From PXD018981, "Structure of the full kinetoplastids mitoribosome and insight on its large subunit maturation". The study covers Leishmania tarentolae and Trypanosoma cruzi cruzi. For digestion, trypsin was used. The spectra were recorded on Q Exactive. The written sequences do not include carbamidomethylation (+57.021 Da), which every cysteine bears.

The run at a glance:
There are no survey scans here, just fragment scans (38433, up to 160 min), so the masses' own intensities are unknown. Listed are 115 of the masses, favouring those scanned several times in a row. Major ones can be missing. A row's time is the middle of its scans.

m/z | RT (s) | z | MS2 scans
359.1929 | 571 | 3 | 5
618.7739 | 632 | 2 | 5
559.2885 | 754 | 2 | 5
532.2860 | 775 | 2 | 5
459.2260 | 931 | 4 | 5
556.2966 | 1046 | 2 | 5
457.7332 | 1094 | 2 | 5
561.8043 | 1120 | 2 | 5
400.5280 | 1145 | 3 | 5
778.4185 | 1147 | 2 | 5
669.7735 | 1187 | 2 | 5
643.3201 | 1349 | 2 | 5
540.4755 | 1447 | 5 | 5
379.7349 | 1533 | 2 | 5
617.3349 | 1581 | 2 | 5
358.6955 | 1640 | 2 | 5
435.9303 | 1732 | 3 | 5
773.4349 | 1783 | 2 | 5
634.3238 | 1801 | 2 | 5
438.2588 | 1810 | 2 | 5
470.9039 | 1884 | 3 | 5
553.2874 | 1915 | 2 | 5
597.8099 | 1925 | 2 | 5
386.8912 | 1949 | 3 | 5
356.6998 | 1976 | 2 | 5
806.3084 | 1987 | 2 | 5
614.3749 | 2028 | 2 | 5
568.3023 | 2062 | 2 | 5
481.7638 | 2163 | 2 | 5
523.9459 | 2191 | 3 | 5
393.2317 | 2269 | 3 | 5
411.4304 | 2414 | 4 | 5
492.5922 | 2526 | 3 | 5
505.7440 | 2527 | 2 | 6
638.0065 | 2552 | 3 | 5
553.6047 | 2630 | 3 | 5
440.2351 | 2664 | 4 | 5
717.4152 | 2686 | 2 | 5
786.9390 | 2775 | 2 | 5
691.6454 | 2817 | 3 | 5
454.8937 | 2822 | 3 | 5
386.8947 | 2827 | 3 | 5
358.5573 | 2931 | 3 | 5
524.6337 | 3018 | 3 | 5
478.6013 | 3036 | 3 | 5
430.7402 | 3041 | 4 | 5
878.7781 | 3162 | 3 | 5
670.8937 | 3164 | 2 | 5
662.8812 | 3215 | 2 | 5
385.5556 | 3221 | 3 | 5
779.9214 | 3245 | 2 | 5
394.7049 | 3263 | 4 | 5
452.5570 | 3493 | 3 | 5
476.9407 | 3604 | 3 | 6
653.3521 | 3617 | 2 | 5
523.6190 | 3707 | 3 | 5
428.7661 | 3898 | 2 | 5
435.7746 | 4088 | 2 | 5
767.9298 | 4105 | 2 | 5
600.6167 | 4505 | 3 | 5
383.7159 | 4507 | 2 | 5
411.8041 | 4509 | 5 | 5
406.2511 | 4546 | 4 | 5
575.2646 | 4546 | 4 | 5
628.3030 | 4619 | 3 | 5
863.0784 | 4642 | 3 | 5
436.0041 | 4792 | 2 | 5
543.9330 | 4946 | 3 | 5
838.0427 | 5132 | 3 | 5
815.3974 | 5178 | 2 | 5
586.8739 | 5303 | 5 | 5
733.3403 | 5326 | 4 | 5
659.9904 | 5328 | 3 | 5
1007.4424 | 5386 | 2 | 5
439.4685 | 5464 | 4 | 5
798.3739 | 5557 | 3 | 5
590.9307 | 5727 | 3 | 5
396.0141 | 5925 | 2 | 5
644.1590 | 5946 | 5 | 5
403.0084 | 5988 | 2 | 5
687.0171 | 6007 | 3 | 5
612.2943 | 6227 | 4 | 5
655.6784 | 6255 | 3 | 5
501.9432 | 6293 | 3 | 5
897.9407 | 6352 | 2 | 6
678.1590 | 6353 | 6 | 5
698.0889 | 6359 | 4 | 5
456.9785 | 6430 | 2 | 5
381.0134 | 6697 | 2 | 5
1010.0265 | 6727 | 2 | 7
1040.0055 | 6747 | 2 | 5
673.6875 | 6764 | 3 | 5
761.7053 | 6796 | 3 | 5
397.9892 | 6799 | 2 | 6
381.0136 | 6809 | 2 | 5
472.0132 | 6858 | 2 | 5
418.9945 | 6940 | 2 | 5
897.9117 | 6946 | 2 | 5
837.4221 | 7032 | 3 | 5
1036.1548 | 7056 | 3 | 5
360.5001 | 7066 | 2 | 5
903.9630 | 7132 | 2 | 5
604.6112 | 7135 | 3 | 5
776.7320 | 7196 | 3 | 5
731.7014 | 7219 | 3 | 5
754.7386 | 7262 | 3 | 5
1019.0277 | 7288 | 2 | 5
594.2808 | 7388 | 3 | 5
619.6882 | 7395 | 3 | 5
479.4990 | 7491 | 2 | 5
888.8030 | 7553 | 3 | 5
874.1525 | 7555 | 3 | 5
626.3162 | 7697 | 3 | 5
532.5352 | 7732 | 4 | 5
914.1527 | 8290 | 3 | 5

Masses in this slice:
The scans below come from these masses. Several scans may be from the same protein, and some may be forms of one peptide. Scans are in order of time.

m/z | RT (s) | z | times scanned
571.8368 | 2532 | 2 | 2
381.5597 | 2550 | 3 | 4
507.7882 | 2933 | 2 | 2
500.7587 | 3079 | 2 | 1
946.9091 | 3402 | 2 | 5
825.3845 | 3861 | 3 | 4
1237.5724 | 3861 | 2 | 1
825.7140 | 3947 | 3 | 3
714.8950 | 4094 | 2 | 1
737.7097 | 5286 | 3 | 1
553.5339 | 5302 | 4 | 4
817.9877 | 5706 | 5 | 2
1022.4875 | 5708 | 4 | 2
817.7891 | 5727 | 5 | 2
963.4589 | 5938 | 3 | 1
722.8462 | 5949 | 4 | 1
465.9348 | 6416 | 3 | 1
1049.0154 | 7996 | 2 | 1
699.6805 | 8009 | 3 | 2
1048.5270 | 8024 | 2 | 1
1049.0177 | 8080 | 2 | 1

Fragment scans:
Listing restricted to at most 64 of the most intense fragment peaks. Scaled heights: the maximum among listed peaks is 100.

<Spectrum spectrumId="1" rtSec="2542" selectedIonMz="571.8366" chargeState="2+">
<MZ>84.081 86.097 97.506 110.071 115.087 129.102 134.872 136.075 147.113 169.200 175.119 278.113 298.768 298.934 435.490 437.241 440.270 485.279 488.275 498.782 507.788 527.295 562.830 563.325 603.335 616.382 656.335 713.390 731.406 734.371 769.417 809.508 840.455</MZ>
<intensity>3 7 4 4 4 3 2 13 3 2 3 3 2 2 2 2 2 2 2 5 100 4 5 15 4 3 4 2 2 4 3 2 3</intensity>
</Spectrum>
Ranking:
  AALRDELARK: 99%
Protein: Uncharacterized protein (C3747_146g95, A0A2V2W7J2, Trypanosoma cruzi)
Explained peaks:
  84.081 imm. K-NH3
  86.097 imm. L/I
  115.087 a2
  129.102 y1-H2O
  147.113 y1
  498.782 b9²⁺
  527.295 b5
  562.830 parent-H2O²⁺
  563.325 parent-NH3²⁺
  616.382 y5
  656.335 b6
  713.390 y6-H2O
  731.406 y6
  769.417 b7
  840.455 b8

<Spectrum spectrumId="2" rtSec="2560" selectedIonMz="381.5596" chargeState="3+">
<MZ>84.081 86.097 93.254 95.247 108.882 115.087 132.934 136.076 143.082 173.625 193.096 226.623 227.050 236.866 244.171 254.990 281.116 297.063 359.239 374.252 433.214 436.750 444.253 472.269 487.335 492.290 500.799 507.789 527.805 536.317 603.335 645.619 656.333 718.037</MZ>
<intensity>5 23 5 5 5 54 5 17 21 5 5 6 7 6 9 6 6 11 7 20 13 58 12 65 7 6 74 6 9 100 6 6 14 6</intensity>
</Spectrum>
Ranking:
  AALRDELARK: 99%
Protein: Uncharacterized protein (C3747_146g95, A0A2V2W7J2, Trypanosoma cruzi)
Explained peaks:
  84.081 imm. K-NH3
  86.097 imm. L/I
  115.087 a2
  143.082 b2
  244.171 y4²⁺
  374.252 y3
  444.253 y7²⁺
  487.335 y4
  492.290 y8-NH3²⁺
  500.799 y8²⁺
  527.805 y9-NH3²⁺
  536.317 y9²⁺
  656.333 b6

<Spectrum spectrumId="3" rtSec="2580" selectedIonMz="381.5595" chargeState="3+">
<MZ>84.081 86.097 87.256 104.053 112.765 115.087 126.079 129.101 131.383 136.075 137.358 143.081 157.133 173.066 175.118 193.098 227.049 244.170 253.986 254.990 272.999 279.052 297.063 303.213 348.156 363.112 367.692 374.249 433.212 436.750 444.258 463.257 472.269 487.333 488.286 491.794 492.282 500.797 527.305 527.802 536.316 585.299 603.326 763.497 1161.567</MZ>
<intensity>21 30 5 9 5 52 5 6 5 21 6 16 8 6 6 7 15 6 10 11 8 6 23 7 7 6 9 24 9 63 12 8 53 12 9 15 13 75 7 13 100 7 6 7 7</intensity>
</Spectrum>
The same precursor as scan 2 and at about the same time. Recurring here: scan 2's b2, y3, y4, y4²⁺, y7²⁺, y8²⁺ and y9²⁺.
Ranking:
  AALRDELARK: 99%
Protein: Uncharacterized protein (C3747_146g95, A0A2V2W7J2, Trypanosoma cruzi)
Explained peaks:
  84.081 imm. K-NH3
  86.097 imm. L/I
  115.087 a2
  129.101 y1-H2O
  143.081 b2
  244.170 y4²⁺
  303.213 y2
  374.249 y3
  444.258 y7²⁺
  487.333 y4
  491.794 y8-H2O²⁺
  492.282 y8-NH3²⁺
  500.797 y8²⁺
  527.305 y9-H2O²⁺
  527.802 y9-NH3²⁺
  536.316 y9²⁺

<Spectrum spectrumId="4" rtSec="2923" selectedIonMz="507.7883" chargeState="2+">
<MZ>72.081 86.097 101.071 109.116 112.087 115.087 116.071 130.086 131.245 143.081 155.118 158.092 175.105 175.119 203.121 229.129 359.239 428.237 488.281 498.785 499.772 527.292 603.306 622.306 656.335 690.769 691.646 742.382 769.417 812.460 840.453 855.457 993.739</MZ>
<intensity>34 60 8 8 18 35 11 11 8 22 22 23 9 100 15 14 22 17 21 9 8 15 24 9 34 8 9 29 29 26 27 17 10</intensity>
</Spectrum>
Relative to scan 3, this peptide measures about 128.09 Da lighter. Shared peaks include that scan's b2. Shifted by that mass: scan 3's y2 to 175.119 (y1 here), y4 to 359.239 (y3 here).
Ranking:
  AALRDELAR: 99%
Protein: Uncharacterized protein (C3747_146g95, A0A2V2W7J2, Trypanosoma cruzi)
Explained peaks:
  86.097 imm. L/I
  112.087 imm. R-NH3
  115.087 a2
  143.081 b2
  158.092 y1-NH3
  175.119 y1
  229.129 y2-NH3
  359.239 y3
  428.237 y7-NH3²⁺
  488.281 y4
  498.785 parent-H2O²⁺
  527.292 b5
  603.306 y5
  656.335 b6
  742.382 y6-NH3
  769.417 b7
  812.460 a8
  840.453 b8
  855.457 y7-NH3

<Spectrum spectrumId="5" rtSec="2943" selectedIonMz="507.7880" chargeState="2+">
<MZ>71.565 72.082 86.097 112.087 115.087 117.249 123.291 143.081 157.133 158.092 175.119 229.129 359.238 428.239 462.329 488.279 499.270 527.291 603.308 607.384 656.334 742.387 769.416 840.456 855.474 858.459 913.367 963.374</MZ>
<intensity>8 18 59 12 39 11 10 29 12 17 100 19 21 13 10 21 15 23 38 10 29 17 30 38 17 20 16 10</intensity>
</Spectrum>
The same precursor as scan 4 and at about the same time. Recurring here: scan 4's b5, b6, b7, b8, y1, y3, y4 and y5.
Ranking:
  AALRDELAR: 99%
Protein: Uncharacterized protein (C3747_146g95, A0A2V2W7J2, Trypanosoma cruzi)
Explained peaks:
  86.097 imm. L/I
  112.087 imm. R-NH3
  115.087 a2
  143.081 b2
  158.092 y1-NH3
  175.119 y1
  229.129 y2-NH3
  359.238 y3
  428.239 y7-NH3²⁺
  488.279 y4
  499.270 parent-NH3²⁺
  527.291 b5
  603.308 y5
  656.334 b6
  742.387 y6-NH3
  769.416 b7
  840.456 b8
  855.474 y7-NH3

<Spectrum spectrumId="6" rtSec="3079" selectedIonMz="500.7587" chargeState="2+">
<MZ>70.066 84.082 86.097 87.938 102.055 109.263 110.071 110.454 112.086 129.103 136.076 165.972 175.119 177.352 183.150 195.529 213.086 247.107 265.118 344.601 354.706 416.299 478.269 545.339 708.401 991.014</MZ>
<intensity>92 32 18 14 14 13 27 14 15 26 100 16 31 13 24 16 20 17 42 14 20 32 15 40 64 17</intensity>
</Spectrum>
Ranking:
  EYYELKR: 75%
Protein: Uncharacterized protein (C3747_146g95, A0A2V2W7J2, Trypanosoma cruzi), if the peptide is right
Explained peaks:
  84.082 imm. K-NH3
  86.097 imm. L/I
  102.055 a1
  112.086 imm. R-NH3
  136.076 imm. Y
  175.119 y1
  265.118 a2
  354.706 y5²⁺
  416.299 y3
  545.339 y4
  708.401 y5

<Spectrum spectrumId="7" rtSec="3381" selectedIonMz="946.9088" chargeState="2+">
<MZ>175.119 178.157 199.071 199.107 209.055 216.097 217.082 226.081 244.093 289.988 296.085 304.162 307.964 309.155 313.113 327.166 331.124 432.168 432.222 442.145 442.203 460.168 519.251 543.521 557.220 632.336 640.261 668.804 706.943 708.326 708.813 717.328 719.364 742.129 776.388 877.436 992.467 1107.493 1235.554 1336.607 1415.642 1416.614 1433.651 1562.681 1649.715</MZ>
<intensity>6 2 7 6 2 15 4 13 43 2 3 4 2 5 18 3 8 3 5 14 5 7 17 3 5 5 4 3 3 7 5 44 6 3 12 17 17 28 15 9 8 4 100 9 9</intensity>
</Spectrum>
Ranking:
  NESEPTQDDTGSLSQER: 99%
Protein: Uncharacterized protein (C3747_146g95, A0A2V2W7J2, Trypanosoma cruzi)
Explained peaks:
  175.119 y1
  199.071 int(ES-H2O)
  199.107 int(PT)
  216.097 a2
  217.082 int(ES)
  226.081 b2-H2O
  244.093 b2
  304.162 y2
  309.155 int(PTQ-H2O)
  313.113 b3-H2O
  327.166 int(PTQ)
  331.124 b3
  432.222 y3
  460.168 b4
  519.251 y4
  557.220 b5
  632.336 y5
  640.261 b6-H2O
  668.804 y12²⁺
  708.326 y13-H2O²⁺
  708.813 y13-NH3²⁺
  717.328 y13²⁺
  719.364 y6
  776.388 y7
  877.436 y8
  992.467 y9
  1107.493 y10
  1235.554 y11
  1336.607 y12
  1415.642 y13-H2O
  1416.614 y13-NH3
  1433.651 y13
  1562.681 y14
  1649.715 y15

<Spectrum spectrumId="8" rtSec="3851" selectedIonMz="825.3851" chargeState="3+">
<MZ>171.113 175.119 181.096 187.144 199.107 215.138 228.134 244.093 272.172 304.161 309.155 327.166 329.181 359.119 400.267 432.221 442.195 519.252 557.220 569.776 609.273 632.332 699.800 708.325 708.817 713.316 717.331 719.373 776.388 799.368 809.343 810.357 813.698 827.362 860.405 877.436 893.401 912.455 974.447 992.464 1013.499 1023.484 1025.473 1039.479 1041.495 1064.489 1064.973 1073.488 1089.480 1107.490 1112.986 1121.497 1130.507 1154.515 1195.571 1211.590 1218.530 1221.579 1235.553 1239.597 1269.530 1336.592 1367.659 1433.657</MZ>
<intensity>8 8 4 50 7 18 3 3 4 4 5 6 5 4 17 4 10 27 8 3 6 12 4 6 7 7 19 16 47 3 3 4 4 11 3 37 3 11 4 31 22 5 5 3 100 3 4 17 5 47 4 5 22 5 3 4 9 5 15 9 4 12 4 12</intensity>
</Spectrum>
Relative to scan 7, this peptide measures about 581.33 Da heavier. Recurring here: that scan's y7, y8, y9, y10, y11, y12, y13 and y13²⁺. Shifted by that mass: that scan's b3 to 912.455 (b8 here), b4 to 1041.495 (b9 here).
Ranking:
  TLNPRNESEPTQDDTGSLSQER: 99%
Protein: Uncharacterized protein (C3747_146g95, A0A2V2W7J2, Trypanosoma cruzi)
Explained peaks:
  171.113 int(PT-CO)
  175.119 y1
  181.096 int(PT-H2O)
  187.144 a2
  199.107 int(PT)
  215.138 b2
  228.134 int(LN)
  244.093 int(NE)
  304.161 y2
  309.155 int(PTQ-H2O)
  327.166 int(PTQ)
  329.181 b3
  359.119 int(QDD)
  432.221 y3
  442.195 int(PTQD)
  519.252 y4
  557.220 int(PTQDD)
  569.776 b10²⁺
  609.273 y11-H2O²⁺
  632.332 y5
  708.325 y13-H2O²⁺
  708.817 y13-NH3²⁺
  713.316 int(PRNESE)
  717.331 y13²⁺
  719.373 y6
  776.388 y7
  799.368 b14²⁺
  860.405 y8-NH3
  877.436 y8
  912.455 b8
  974.447 y9-H2O
  992.464 y9
  1013.499 a9
  1023.484 b9-H2O
  1041.495 b9
  1064.489 y19-H2O²⁺
  1064.973 y19-NH3²⁺
  1073.488 y19²⁺
  1089.480 y10-H2O
  1107.490 y10
  1121.497 y20-H2O²⁺
  1130.507 y20²⁺
  1218.530 y11-NH3
  1221.579 b11-H2O
  1235.553 y11
  1239.597 b11
  1336.592 y12
  1367.659 b12
  1433.657 y13

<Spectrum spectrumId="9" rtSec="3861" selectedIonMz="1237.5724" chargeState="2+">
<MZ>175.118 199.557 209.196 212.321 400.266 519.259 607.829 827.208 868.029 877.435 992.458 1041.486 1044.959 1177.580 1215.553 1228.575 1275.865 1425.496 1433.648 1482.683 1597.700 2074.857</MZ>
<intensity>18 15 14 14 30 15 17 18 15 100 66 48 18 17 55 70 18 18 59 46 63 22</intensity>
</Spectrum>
Same neutral mass as scan 8, at another charge and at about the same time. Shared peaks include that scan's b9, y1, y4, y8, y9 and y13.
Ranking:
  TLNPRNESEPTQDDTGSLSQER: 60%
Protein: Uncharacterized protein (C3747_146g95, A0A2V2W7J2, Trypanosoma cruzi), if the peptide is right
Explained peaks:
  175.118 y1
  519.259 y4
  877.435 y8
  992.458 y9
  1041.486 b9
  1228.575 parent-H2O²⁺
  1433.648 y13
  1482.683 b13
  1597.700 b14

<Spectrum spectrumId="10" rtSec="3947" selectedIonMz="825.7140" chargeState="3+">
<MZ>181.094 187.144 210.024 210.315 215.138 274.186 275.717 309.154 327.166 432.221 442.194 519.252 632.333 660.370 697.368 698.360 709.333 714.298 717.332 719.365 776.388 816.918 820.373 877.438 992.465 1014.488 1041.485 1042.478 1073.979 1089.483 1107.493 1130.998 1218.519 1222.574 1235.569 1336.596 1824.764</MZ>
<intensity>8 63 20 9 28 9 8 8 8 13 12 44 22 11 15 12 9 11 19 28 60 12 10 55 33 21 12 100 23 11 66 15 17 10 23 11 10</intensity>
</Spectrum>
Against scan 8, this peptide measures about 0.99 Da heavier. Recurring here: scan 8's y5, y6, y7, y8, y9, y10, y12 and y13²⁺. Shifted by that mass, divided by the ion's charge: scan 8's b9 to 1042.478, y19²⁺ to 1073.979, y20²⁺ to 1130.998.
Ranking:
  TLNPRN[Deamidated]ESEPTQDDTGSLSQER: 90%
Protein: Uncharacterized protein (C3747_146g95, A0A2V2W7J2, Trypanosoma cruzi)
Explained peaks:
  187.144 a2
  215.138 b2
  309.154 int(PTQ-H2O)
  327.166 int(PTQ)
  432.221 y3
  442.194 int(PTQD)
  519.252 y4
  632.333 y5
  697.368 b6
  717.332 y13²⁺
  719.365 y6
  776.388 y7
  877.438 y8
  992.465 y9
  1014.488 a9
  1042.478 b9
  1073.979 y19²⁺
  1089.483 y10-H2O
  1107.493 y10
  1130.998 y20²⁺
  1218.519 y11-NH3
  1222.574 b11-H2O
  1336.596 y12

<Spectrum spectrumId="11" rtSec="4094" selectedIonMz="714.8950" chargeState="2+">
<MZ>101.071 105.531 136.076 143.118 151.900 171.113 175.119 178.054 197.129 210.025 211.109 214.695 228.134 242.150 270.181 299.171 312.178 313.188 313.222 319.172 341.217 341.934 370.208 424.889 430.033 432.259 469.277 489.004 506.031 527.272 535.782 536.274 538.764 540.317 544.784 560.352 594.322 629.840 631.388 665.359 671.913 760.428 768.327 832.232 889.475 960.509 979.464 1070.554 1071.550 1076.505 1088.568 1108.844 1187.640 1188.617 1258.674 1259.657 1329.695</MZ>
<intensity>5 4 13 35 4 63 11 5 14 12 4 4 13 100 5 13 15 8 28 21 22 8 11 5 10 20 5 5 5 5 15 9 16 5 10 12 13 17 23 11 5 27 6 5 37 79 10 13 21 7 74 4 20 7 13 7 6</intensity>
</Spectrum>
Ranking:
  VAAVQAEEAKLSGR: 99%
Protein: Uncharacterized protein (C3747_146g95, A0A2V2W7J2, Trypanosoma cruzi)
Explained peaks:
  101.071 imm. Q
  143.118 a2
  171.113 b2
  175.119 y1
  228.134 int(VQ)
  242.150 b3
  299.171 int(AVQ)
  313.222 a4
  319.172 y3
  341.217 b4
  370.208 int(AAVQ)
  432.259 y4
  469.277 b5
  535.782 y10-H2O²⁺
  536.274 y10-NH3²⁺
  540.317 b6
  544.784 y10²⁺
  560.352 y5
  594.322 y11²⁺
  629.840 y12²⁺
  631.388 y6
  665.359 y13²⁺
  760.428 y7
  889.475 y8
  960.509 y9
  1070.554 y10-H2O
  1071.550 y10-NH3
  1088.568 y10
  1187.640 y11
  1258.674 y12

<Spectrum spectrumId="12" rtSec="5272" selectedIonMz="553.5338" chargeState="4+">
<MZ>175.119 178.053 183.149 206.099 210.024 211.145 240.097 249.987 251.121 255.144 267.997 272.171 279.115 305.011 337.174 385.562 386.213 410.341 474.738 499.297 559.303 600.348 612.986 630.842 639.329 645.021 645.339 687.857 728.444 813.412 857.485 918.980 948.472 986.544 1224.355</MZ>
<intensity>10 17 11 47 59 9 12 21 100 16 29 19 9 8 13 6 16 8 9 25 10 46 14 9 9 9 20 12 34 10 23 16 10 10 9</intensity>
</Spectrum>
Ranking:
  MFPPINHNFQQEKTLNPR: 99%
Protein: Uncharacterized protein (C3747_146g95, A0A2V2W7J2, Trypanosoma cruzi)
Explained peaks:
  175.119 y1
  183.149 int(PI-CO)
  211.145 int(PI)
  251.121 a2
  255.144 y2-NH3
  272.171 y2
  279.115 b2
  386.213 y3
  499.297 y4
  559.303 int(PPINH)
  600.348 y5
  630.842 y10²⁺
  687.857 y11²⁺
  728.444 y6
  813.412 y13²⁺
  857.485 y7

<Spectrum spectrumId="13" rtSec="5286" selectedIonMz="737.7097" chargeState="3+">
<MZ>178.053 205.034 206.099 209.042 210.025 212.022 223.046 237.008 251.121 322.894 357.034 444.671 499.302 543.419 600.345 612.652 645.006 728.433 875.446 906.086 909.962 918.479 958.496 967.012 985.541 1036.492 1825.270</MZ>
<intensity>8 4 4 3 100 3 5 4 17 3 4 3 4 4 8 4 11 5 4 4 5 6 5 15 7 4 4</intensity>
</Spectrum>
The same neutral mass as scan 12, at another charge and at about the same time. Recurring here: scan 12's y4, y5 and y6.
Ranking:
  MFPPINHNFQQEKTLNPR: 90%
Protein: Uncharacterized protein (C3747_146g95, A0A2V2W7J2, Trypanosoma cruzi)
Explained peaks:
  251.121 a2
  499.302 y4
  600.345 y5
  612.652 y15³⁺
  645.006 y16³⁺
  728.433 y6
  909.962 y15-NH3²⁺
  918.479 y15²⁺
  958.496 y16-NH3²⁺
  967.012 y16²⁺
  985.541 y8

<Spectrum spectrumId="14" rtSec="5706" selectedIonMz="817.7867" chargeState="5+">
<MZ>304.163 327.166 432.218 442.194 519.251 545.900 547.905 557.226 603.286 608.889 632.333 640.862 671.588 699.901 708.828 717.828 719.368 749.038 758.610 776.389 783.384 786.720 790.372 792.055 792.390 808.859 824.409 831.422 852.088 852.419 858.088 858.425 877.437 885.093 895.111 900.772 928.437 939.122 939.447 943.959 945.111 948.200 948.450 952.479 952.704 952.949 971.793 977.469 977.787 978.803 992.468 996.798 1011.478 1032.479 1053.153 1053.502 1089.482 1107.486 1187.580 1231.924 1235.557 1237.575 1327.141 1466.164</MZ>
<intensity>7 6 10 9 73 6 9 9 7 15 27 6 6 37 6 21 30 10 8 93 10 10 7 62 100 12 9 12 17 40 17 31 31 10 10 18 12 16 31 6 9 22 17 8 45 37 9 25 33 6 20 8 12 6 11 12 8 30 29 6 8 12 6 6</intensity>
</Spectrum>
Compared with scan 8, the neutral mass is about 1610.76 Da heavier. Shared peaks include scan 8's y4, y5, y6, y7, y8, y9, y10 and y11.
Ranking:
  MFPPINHNFQQEKTLNPRNESEPTQDDTGSLSQER: 90%
Protein: Uncharacterized protein (C3747_146g95, A0A2V2W7J2, Trypanosoma cruzi)
Explained peaks:
  304.163 y2
  327.166 int(PTQ)
  432.218 y3
  442.194 int(PTQD)
  519.251 y4
  632.333 y5
  708.828 y13-NH3²⁺
  719.368 y6
  776.389 y7
  877.437 y8
  992.468 y9
  1089.482 y10-H2O
  1107.486 y10
  1235.557 y11
  1237.575 y22²⁺

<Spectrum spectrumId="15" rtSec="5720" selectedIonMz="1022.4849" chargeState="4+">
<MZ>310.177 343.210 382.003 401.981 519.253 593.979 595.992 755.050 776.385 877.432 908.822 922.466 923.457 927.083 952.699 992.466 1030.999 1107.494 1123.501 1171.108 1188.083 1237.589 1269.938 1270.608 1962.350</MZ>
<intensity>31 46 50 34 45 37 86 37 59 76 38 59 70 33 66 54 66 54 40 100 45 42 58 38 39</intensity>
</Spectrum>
Ranking:
  MFPPINHNFQQEKTLNPRNESEPTQDDTGSLSQER picked at isotope +2: 55%
Protein: Uncharacterized protein (C3747_146g95, A0A2V2W7J2, Trypanosoma cruzi), if the peptide is right
Explained peaks:
  519.253 y4
  776.385 y7
  877.432 y8
  992.466 y9
  1107.494 y10
  1237.589 y22²⁺

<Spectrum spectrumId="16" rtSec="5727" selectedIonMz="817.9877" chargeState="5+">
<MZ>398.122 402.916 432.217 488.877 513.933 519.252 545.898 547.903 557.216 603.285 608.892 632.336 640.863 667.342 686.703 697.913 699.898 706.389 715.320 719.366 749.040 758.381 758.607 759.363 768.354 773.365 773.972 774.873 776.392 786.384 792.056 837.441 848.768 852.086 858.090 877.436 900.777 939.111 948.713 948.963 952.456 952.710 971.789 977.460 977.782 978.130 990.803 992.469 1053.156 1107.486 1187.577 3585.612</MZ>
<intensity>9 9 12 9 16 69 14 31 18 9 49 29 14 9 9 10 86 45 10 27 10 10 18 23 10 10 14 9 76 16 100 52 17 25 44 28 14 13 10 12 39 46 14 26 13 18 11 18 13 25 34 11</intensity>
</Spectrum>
Ranking:
  MFPPINHNFQQEKTLNPRNESEPTQDDTGSLSQER picked at isotope +1: 50%
Protein: Uncharacterized protein (C3747_146g95, A0A2V2W7J2, Trypanosoma cruzi), if the peptide is right
Explained peaks:
  432.217 y3
  519.252 y4
  557.216 int(PTQDD)
  632.336 y5
  719.366 y6
  758.381 y7-H2O
  759.363 y7-NH3
  776.392 y7
  877.436 y8
  992.469 y9
  1107.486 y10

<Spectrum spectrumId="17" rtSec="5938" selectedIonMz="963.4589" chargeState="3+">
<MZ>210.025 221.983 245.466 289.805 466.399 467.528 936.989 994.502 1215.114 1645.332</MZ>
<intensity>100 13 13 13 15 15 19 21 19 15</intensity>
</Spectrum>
Ranking:
  NESEPTQDDTGSLSQERAALRDELAR: 60%
Protein: Uncharacterized protein (C3747_146g95, A0A2V2W7J2, Trypanosoma cruzi), if the peptide is right
Explained peaks:
  936.989 y17²⁺
  994.502 y18²⁺
  1215.114 y22²⁺

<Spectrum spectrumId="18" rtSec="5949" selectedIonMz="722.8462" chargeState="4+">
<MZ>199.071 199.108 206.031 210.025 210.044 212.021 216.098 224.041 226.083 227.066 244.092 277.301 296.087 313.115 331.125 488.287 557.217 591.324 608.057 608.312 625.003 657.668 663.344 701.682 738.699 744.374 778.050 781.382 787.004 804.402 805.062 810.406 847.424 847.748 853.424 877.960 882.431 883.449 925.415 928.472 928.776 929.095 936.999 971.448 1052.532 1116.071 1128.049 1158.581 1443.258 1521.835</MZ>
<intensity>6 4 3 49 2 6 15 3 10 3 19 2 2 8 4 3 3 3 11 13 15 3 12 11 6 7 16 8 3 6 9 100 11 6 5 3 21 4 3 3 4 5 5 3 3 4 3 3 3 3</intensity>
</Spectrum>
Against scan 7, the neutral mass is about 995.55 Da heavier. Shared peaks include that scan's b2, b3 and b5.
Ranking:
  NESEPTQDDTGSLSQERAALRDELAR: 90%
Protein: Uncharacterized protein (C3747_146g95, A0A2V2W7J2, Trypanosoma cruzi)
Explained peaks:
  199.108 int(PT)
  216.098 a2
  226.083 b2-H2O
  227.066 b2-NH3
  244.092 b2
  313.115 b3-H2O
  331.125 b3
  488.287 y4
  557.217 b5
  591.324 y16³⁺
  625.003 y17³⁺
  663.344 y18³⁺
  701.682 y19³⁺
  744.374 y20³⁺
  778.050 y21³⁺
  810.406 y22³⁺
  853.424 y23³⁺
  877.960 y16-NH3²⁺
  882.431 y24³⁺
  928.472 y17-NH3²⁺
  936.999 y17²⁺
  1116.071 y20²⁺

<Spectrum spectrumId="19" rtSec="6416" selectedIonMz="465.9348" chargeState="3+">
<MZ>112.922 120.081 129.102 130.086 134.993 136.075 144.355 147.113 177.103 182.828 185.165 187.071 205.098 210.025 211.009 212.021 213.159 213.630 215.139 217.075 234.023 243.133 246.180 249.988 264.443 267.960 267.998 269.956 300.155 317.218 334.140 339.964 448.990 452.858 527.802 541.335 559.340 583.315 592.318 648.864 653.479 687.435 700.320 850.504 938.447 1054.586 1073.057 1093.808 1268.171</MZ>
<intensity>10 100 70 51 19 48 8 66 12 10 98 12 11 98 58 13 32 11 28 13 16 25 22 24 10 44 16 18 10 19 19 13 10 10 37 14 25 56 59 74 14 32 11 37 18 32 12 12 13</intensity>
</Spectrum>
Ranking:
  VLEGFYKELAVK: 99%
Protein: Uncharacterized protein (C3747_146g95, A0A2V2W7J2, Trypanosoma cruzi)
Explained peaks:
  120.081 imm. F
  129.102 y1-H2O
  130.086 y1-NH3
  136.075 imm. Y
  147.113 y1
  177.103 int(GF-CO)
  185.165 a2
  187.071 int(EG)
  205.098 int(GF)
  213.159 b2
  215.139 int(LE-CO)
  243.133 int(LE)
  246.180 y2
  300.155 int(LEG)
  317.218 y3
  334.140 int(EGF)
  527.802 y9²⁺
  541.335 y5-H2O
  559.340 y5
  583.315 y10-H2O²⁺
  592.318 y10²⁺
  648.864 y11²⁺
  687.435 y6
  850.504 y7
  1054.586 y9

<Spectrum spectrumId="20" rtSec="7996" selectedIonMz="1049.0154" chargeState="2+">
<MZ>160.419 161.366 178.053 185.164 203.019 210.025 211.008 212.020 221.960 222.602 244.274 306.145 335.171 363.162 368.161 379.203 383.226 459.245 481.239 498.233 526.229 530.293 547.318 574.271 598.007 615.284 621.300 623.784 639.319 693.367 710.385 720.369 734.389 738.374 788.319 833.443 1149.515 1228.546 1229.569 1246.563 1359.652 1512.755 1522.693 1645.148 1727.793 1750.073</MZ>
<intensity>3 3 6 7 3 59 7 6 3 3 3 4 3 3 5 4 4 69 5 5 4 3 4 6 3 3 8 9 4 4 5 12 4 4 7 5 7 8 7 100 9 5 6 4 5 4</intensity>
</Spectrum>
Ranking:
  LVGTGFYIPPEWYN[Deamidated]HFR: 90%
Protein: Uncharacterized protein (C3747_146g95, A0A2V2W7J2, Trypanosoma cruzi)
Explained peaks:
  185.164 a2
  306.145 int(TGF)
  368.161 int(GFY)
  459.245 y3
  574.271 y4
  615.284 y9-NH3²⁺
  623.784 y9²⁺
  710.385 a7
  720.369 b7-H2O
  738.374 b7
  788.319 int(PPEWYN[Deamidated])
  833.443 b8-H2O
  1149.515 y8
  1228.546 y9-H2O
  1246.563 y9
  1359.652 y10
  1522.693 y11

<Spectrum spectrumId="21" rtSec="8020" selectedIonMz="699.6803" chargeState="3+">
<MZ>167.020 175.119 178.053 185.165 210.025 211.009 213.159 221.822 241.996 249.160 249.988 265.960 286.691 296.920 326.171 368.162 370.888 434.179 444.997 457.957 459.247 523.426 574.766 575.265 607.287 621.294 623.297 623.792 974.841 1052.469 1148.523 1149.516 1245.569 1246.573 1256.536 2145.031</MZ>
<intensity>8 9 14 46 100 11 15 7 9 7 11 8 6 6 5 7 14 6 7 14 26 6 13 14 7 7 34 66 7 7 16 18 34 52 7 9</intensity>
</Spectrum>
Same neutral mass as scan 20, in a different charge state and at about the same time. Recurring here: scan 20's y3, y8, y9 and y9²⁺.
Ranking:
  LVGTGFYIPPEWYN[Deamidated]HFR: 85%
Protein: Uncharacterized protein (C3747_146g95, A0A2V2W7J2, Trypanosoma cruzi)
Explained peaks:
  175.119 y1
  185.165 a2
  213.159 b2
  368.162 int(GFY)
  459.247 y3
  575.265 y8²⁺
  623.792 y9²⁺
  1052.469 y7
  1149.516 y8
  1246.573 y9

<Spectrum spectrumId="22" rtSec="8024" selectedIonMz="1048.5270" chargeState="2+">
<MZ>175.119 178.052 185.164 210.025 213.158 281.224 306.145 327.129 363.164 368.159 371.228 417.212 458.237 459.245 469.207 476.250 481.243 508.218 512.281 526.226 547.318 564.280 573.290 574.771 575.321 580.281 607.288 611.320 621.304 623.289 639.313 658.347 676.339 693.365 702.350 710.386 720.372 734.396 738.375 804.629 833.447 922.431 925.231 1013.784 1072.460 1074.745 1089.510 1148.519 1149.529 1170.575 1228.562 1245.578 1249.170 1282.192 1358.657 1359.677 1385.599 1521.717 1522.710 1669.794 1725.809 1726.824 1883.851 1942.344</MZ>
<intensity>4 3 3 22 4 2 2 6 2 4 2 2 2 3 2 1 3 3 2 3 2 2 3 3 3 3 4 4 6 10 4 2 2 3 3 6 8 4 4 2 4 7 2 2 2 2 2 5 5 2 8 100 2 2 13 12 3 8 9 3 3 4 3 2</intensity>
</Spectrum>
Compared with scan 20, the neutral mass is about 0.98 Da lighter. Recurring here: scan 20's b7 and y3. Shifted by that mass, divided by the ion's charge: scan 20's y4 to 573.290, y8 to 1148.519, y9 to 1245.578, y9²⁺ to 623.289, y10 to 1358.657.
Ranking:
  LVGTGFYIPPEWYNHFR: 99%
Protein: Uncharacterized protein (C3747_146g95, A0A2V2W7J2, Trypanosoma cruzi)
Explained peaks:
  175.119 y1
  185.164 a2
  213.158 b2
  306.145 int(TGF)
  363.164 int(GTGF)
  368.159 int(GFY)
  371.228 b4
  459.245 y3
  469.207 int(TGFY)
  481.243 int(GFYI)
  547.318 a6
  573.290 y4
  574.771 y8²⁺
  575.321 b6
  623.289 y9²⁺
  710.386 a7
  720.372 b7-H2O
  738.375 b7
  833.447 b8-H2O
  922.431 y6
  1148.519 y8
  1149.529 y8 M+1
  1228.562 y9-NH3
  1245.578 y9
  1358.657 y10
  1521.717 y11
  1522.710 y11 M+1
  1725.809 y13
  1726.824 y13 M+1
  1883.851 y15

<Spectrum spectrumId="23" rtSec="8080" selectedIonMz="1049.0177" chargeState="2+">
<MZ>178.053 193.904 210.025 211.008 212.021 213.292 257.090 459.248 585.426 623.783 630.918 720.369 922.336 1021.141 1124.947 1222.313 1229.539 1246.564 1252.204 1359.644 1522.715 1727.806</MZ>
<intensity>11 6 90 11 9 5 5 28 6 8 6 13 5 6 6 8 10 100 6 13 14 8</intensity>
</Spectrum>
Same neutral mass as scan 21, in a different charge state. The peaks in common include that scan's y3, y9 and y9²⁺.
Ranking:
  LVGTGFYIPPEWYN[Deamidated]HFR: 85%
Protein: Uncharacterized protein (C3747_146g95, A0A2V2W7J2, Trypanosoma cruzi)
Explained peaks:
  459.248 y3
  623.783 y9²⁺
  720.369 b7-H2O
  1229.539 y9-NH3
  1246.564 y9
  1359.644 y10
  1522.715 y11

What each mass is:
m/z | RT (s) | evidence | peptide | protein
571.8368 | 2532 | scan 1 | AALRDELARK | Uncharacterized protein (A0A2V2W7J2)
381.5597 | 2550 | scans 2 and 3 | AALRDELARK | Uncharacterized protein (A0A2V2W7J2)
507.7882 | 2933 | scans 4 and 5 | AALRDELAR | Uncharacterized protein (A0A2V2W7J2)
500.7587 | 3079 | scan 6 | EYYELKR (uncertain) | Uncharacterized protein (A0A2V2W7J2), if the peptide is right
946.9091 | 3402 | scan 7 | NESEPTQDDTGSLSQER | Uncharacterized protein (A0A2V2W7J2)
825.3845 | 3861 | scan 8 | TLNPRNESEPTQDDTGSLSQER | Uncharacterized protein (A0A2V2W7J2)
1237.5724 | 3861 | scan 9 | TLNPRNESEPTQDDTGSLSQER (uncertain) | Uncharacterized protein (A0A2V2W7J2), if the peptide is right
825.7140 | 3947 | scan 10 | TLNPRN[Deamidated]ESEPTQDDTGSLSQER | Uncharacterized protein (A0A2V2W7J2)
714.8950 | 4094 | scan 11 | VAAVQAEEAKLSGR | Uncharacterized protein (A0A2V2W7J2)
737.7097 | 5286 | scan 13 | MFPPINHNFQQEKTLNPR | Uncharacterized protein (A0A2V2W7J2)
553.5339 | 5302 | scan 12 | MFPPINHNFQQEKTLNPR | Uncharacterized protein (A0A2V2W7J2)
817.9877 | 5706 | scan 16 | MFPPINHNFQQEKTLNPRNESEPTQDDTGSLSQER picked at isotope +1 (uncertain) | Uncharacterized protein (A0A2V2W7J2), if the peptide is right
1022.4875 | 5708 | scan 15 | MFPPINHNFQQEKTLNPRNESEPTQDDTGSLSQER picked at isotope +2 (uncertain) | Uncharacterized protein (A0A2V2W7J2), if the peptide is right
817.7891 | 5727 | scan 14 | MFPPINHNFQQEKTLNPRNESEPTQDDTGSLSQER | Uncharacterized protein (A0A2V2W7J2)
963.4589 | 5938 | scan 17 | NESEPTQDDTGSLSQERAALRDELAR (uncertain) | Uncharacterized protein (A0A2V2W7J2), if the peptide is right
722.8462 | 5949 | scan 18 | NESEPTQDDTGSLSQERAALRDELAR | Uncharacterized protein (A0A2V2W7J2)
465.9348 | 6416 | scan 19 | VLEGFYKELAVK | Uncharacterized protein (A0A2V2W7J2)
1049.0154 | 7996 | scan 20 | LVGTGFYIPPEWYN[Deamidated]HFR | Uncharacterized protein (A0A2V2W7J2)
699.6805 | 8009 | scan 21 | LVGTGFYIPPEWYN[Deamidated]HFR | Uncharacterized protein (A0A2V2W7J2)
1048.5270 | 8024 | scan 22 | LVGTGFYIPPEWYNHFR | Uncharacterized protein (A0A2V2W7J2)
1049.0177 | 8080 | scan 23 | LVGTGFYIPPEWYN[Deamidated]HFR | Uncharacterized protein (A0A2V2W7J2)

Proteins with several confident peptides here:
- Scans 1, 2, 3, 4, 5, 7, 8, 10, 11, 12, 13, 14, 18, 19, 20, 21, 22 and 23: 10 peptides of Uncharacterized protein (C3747_146g95, A0A2V2W7J2, Trypanosoma cruzi). These scans cover residues 40-101, 146-157 and 160-173 of its 308 residues. Scans 6, 9, 15, 16 and 17 may belong here too.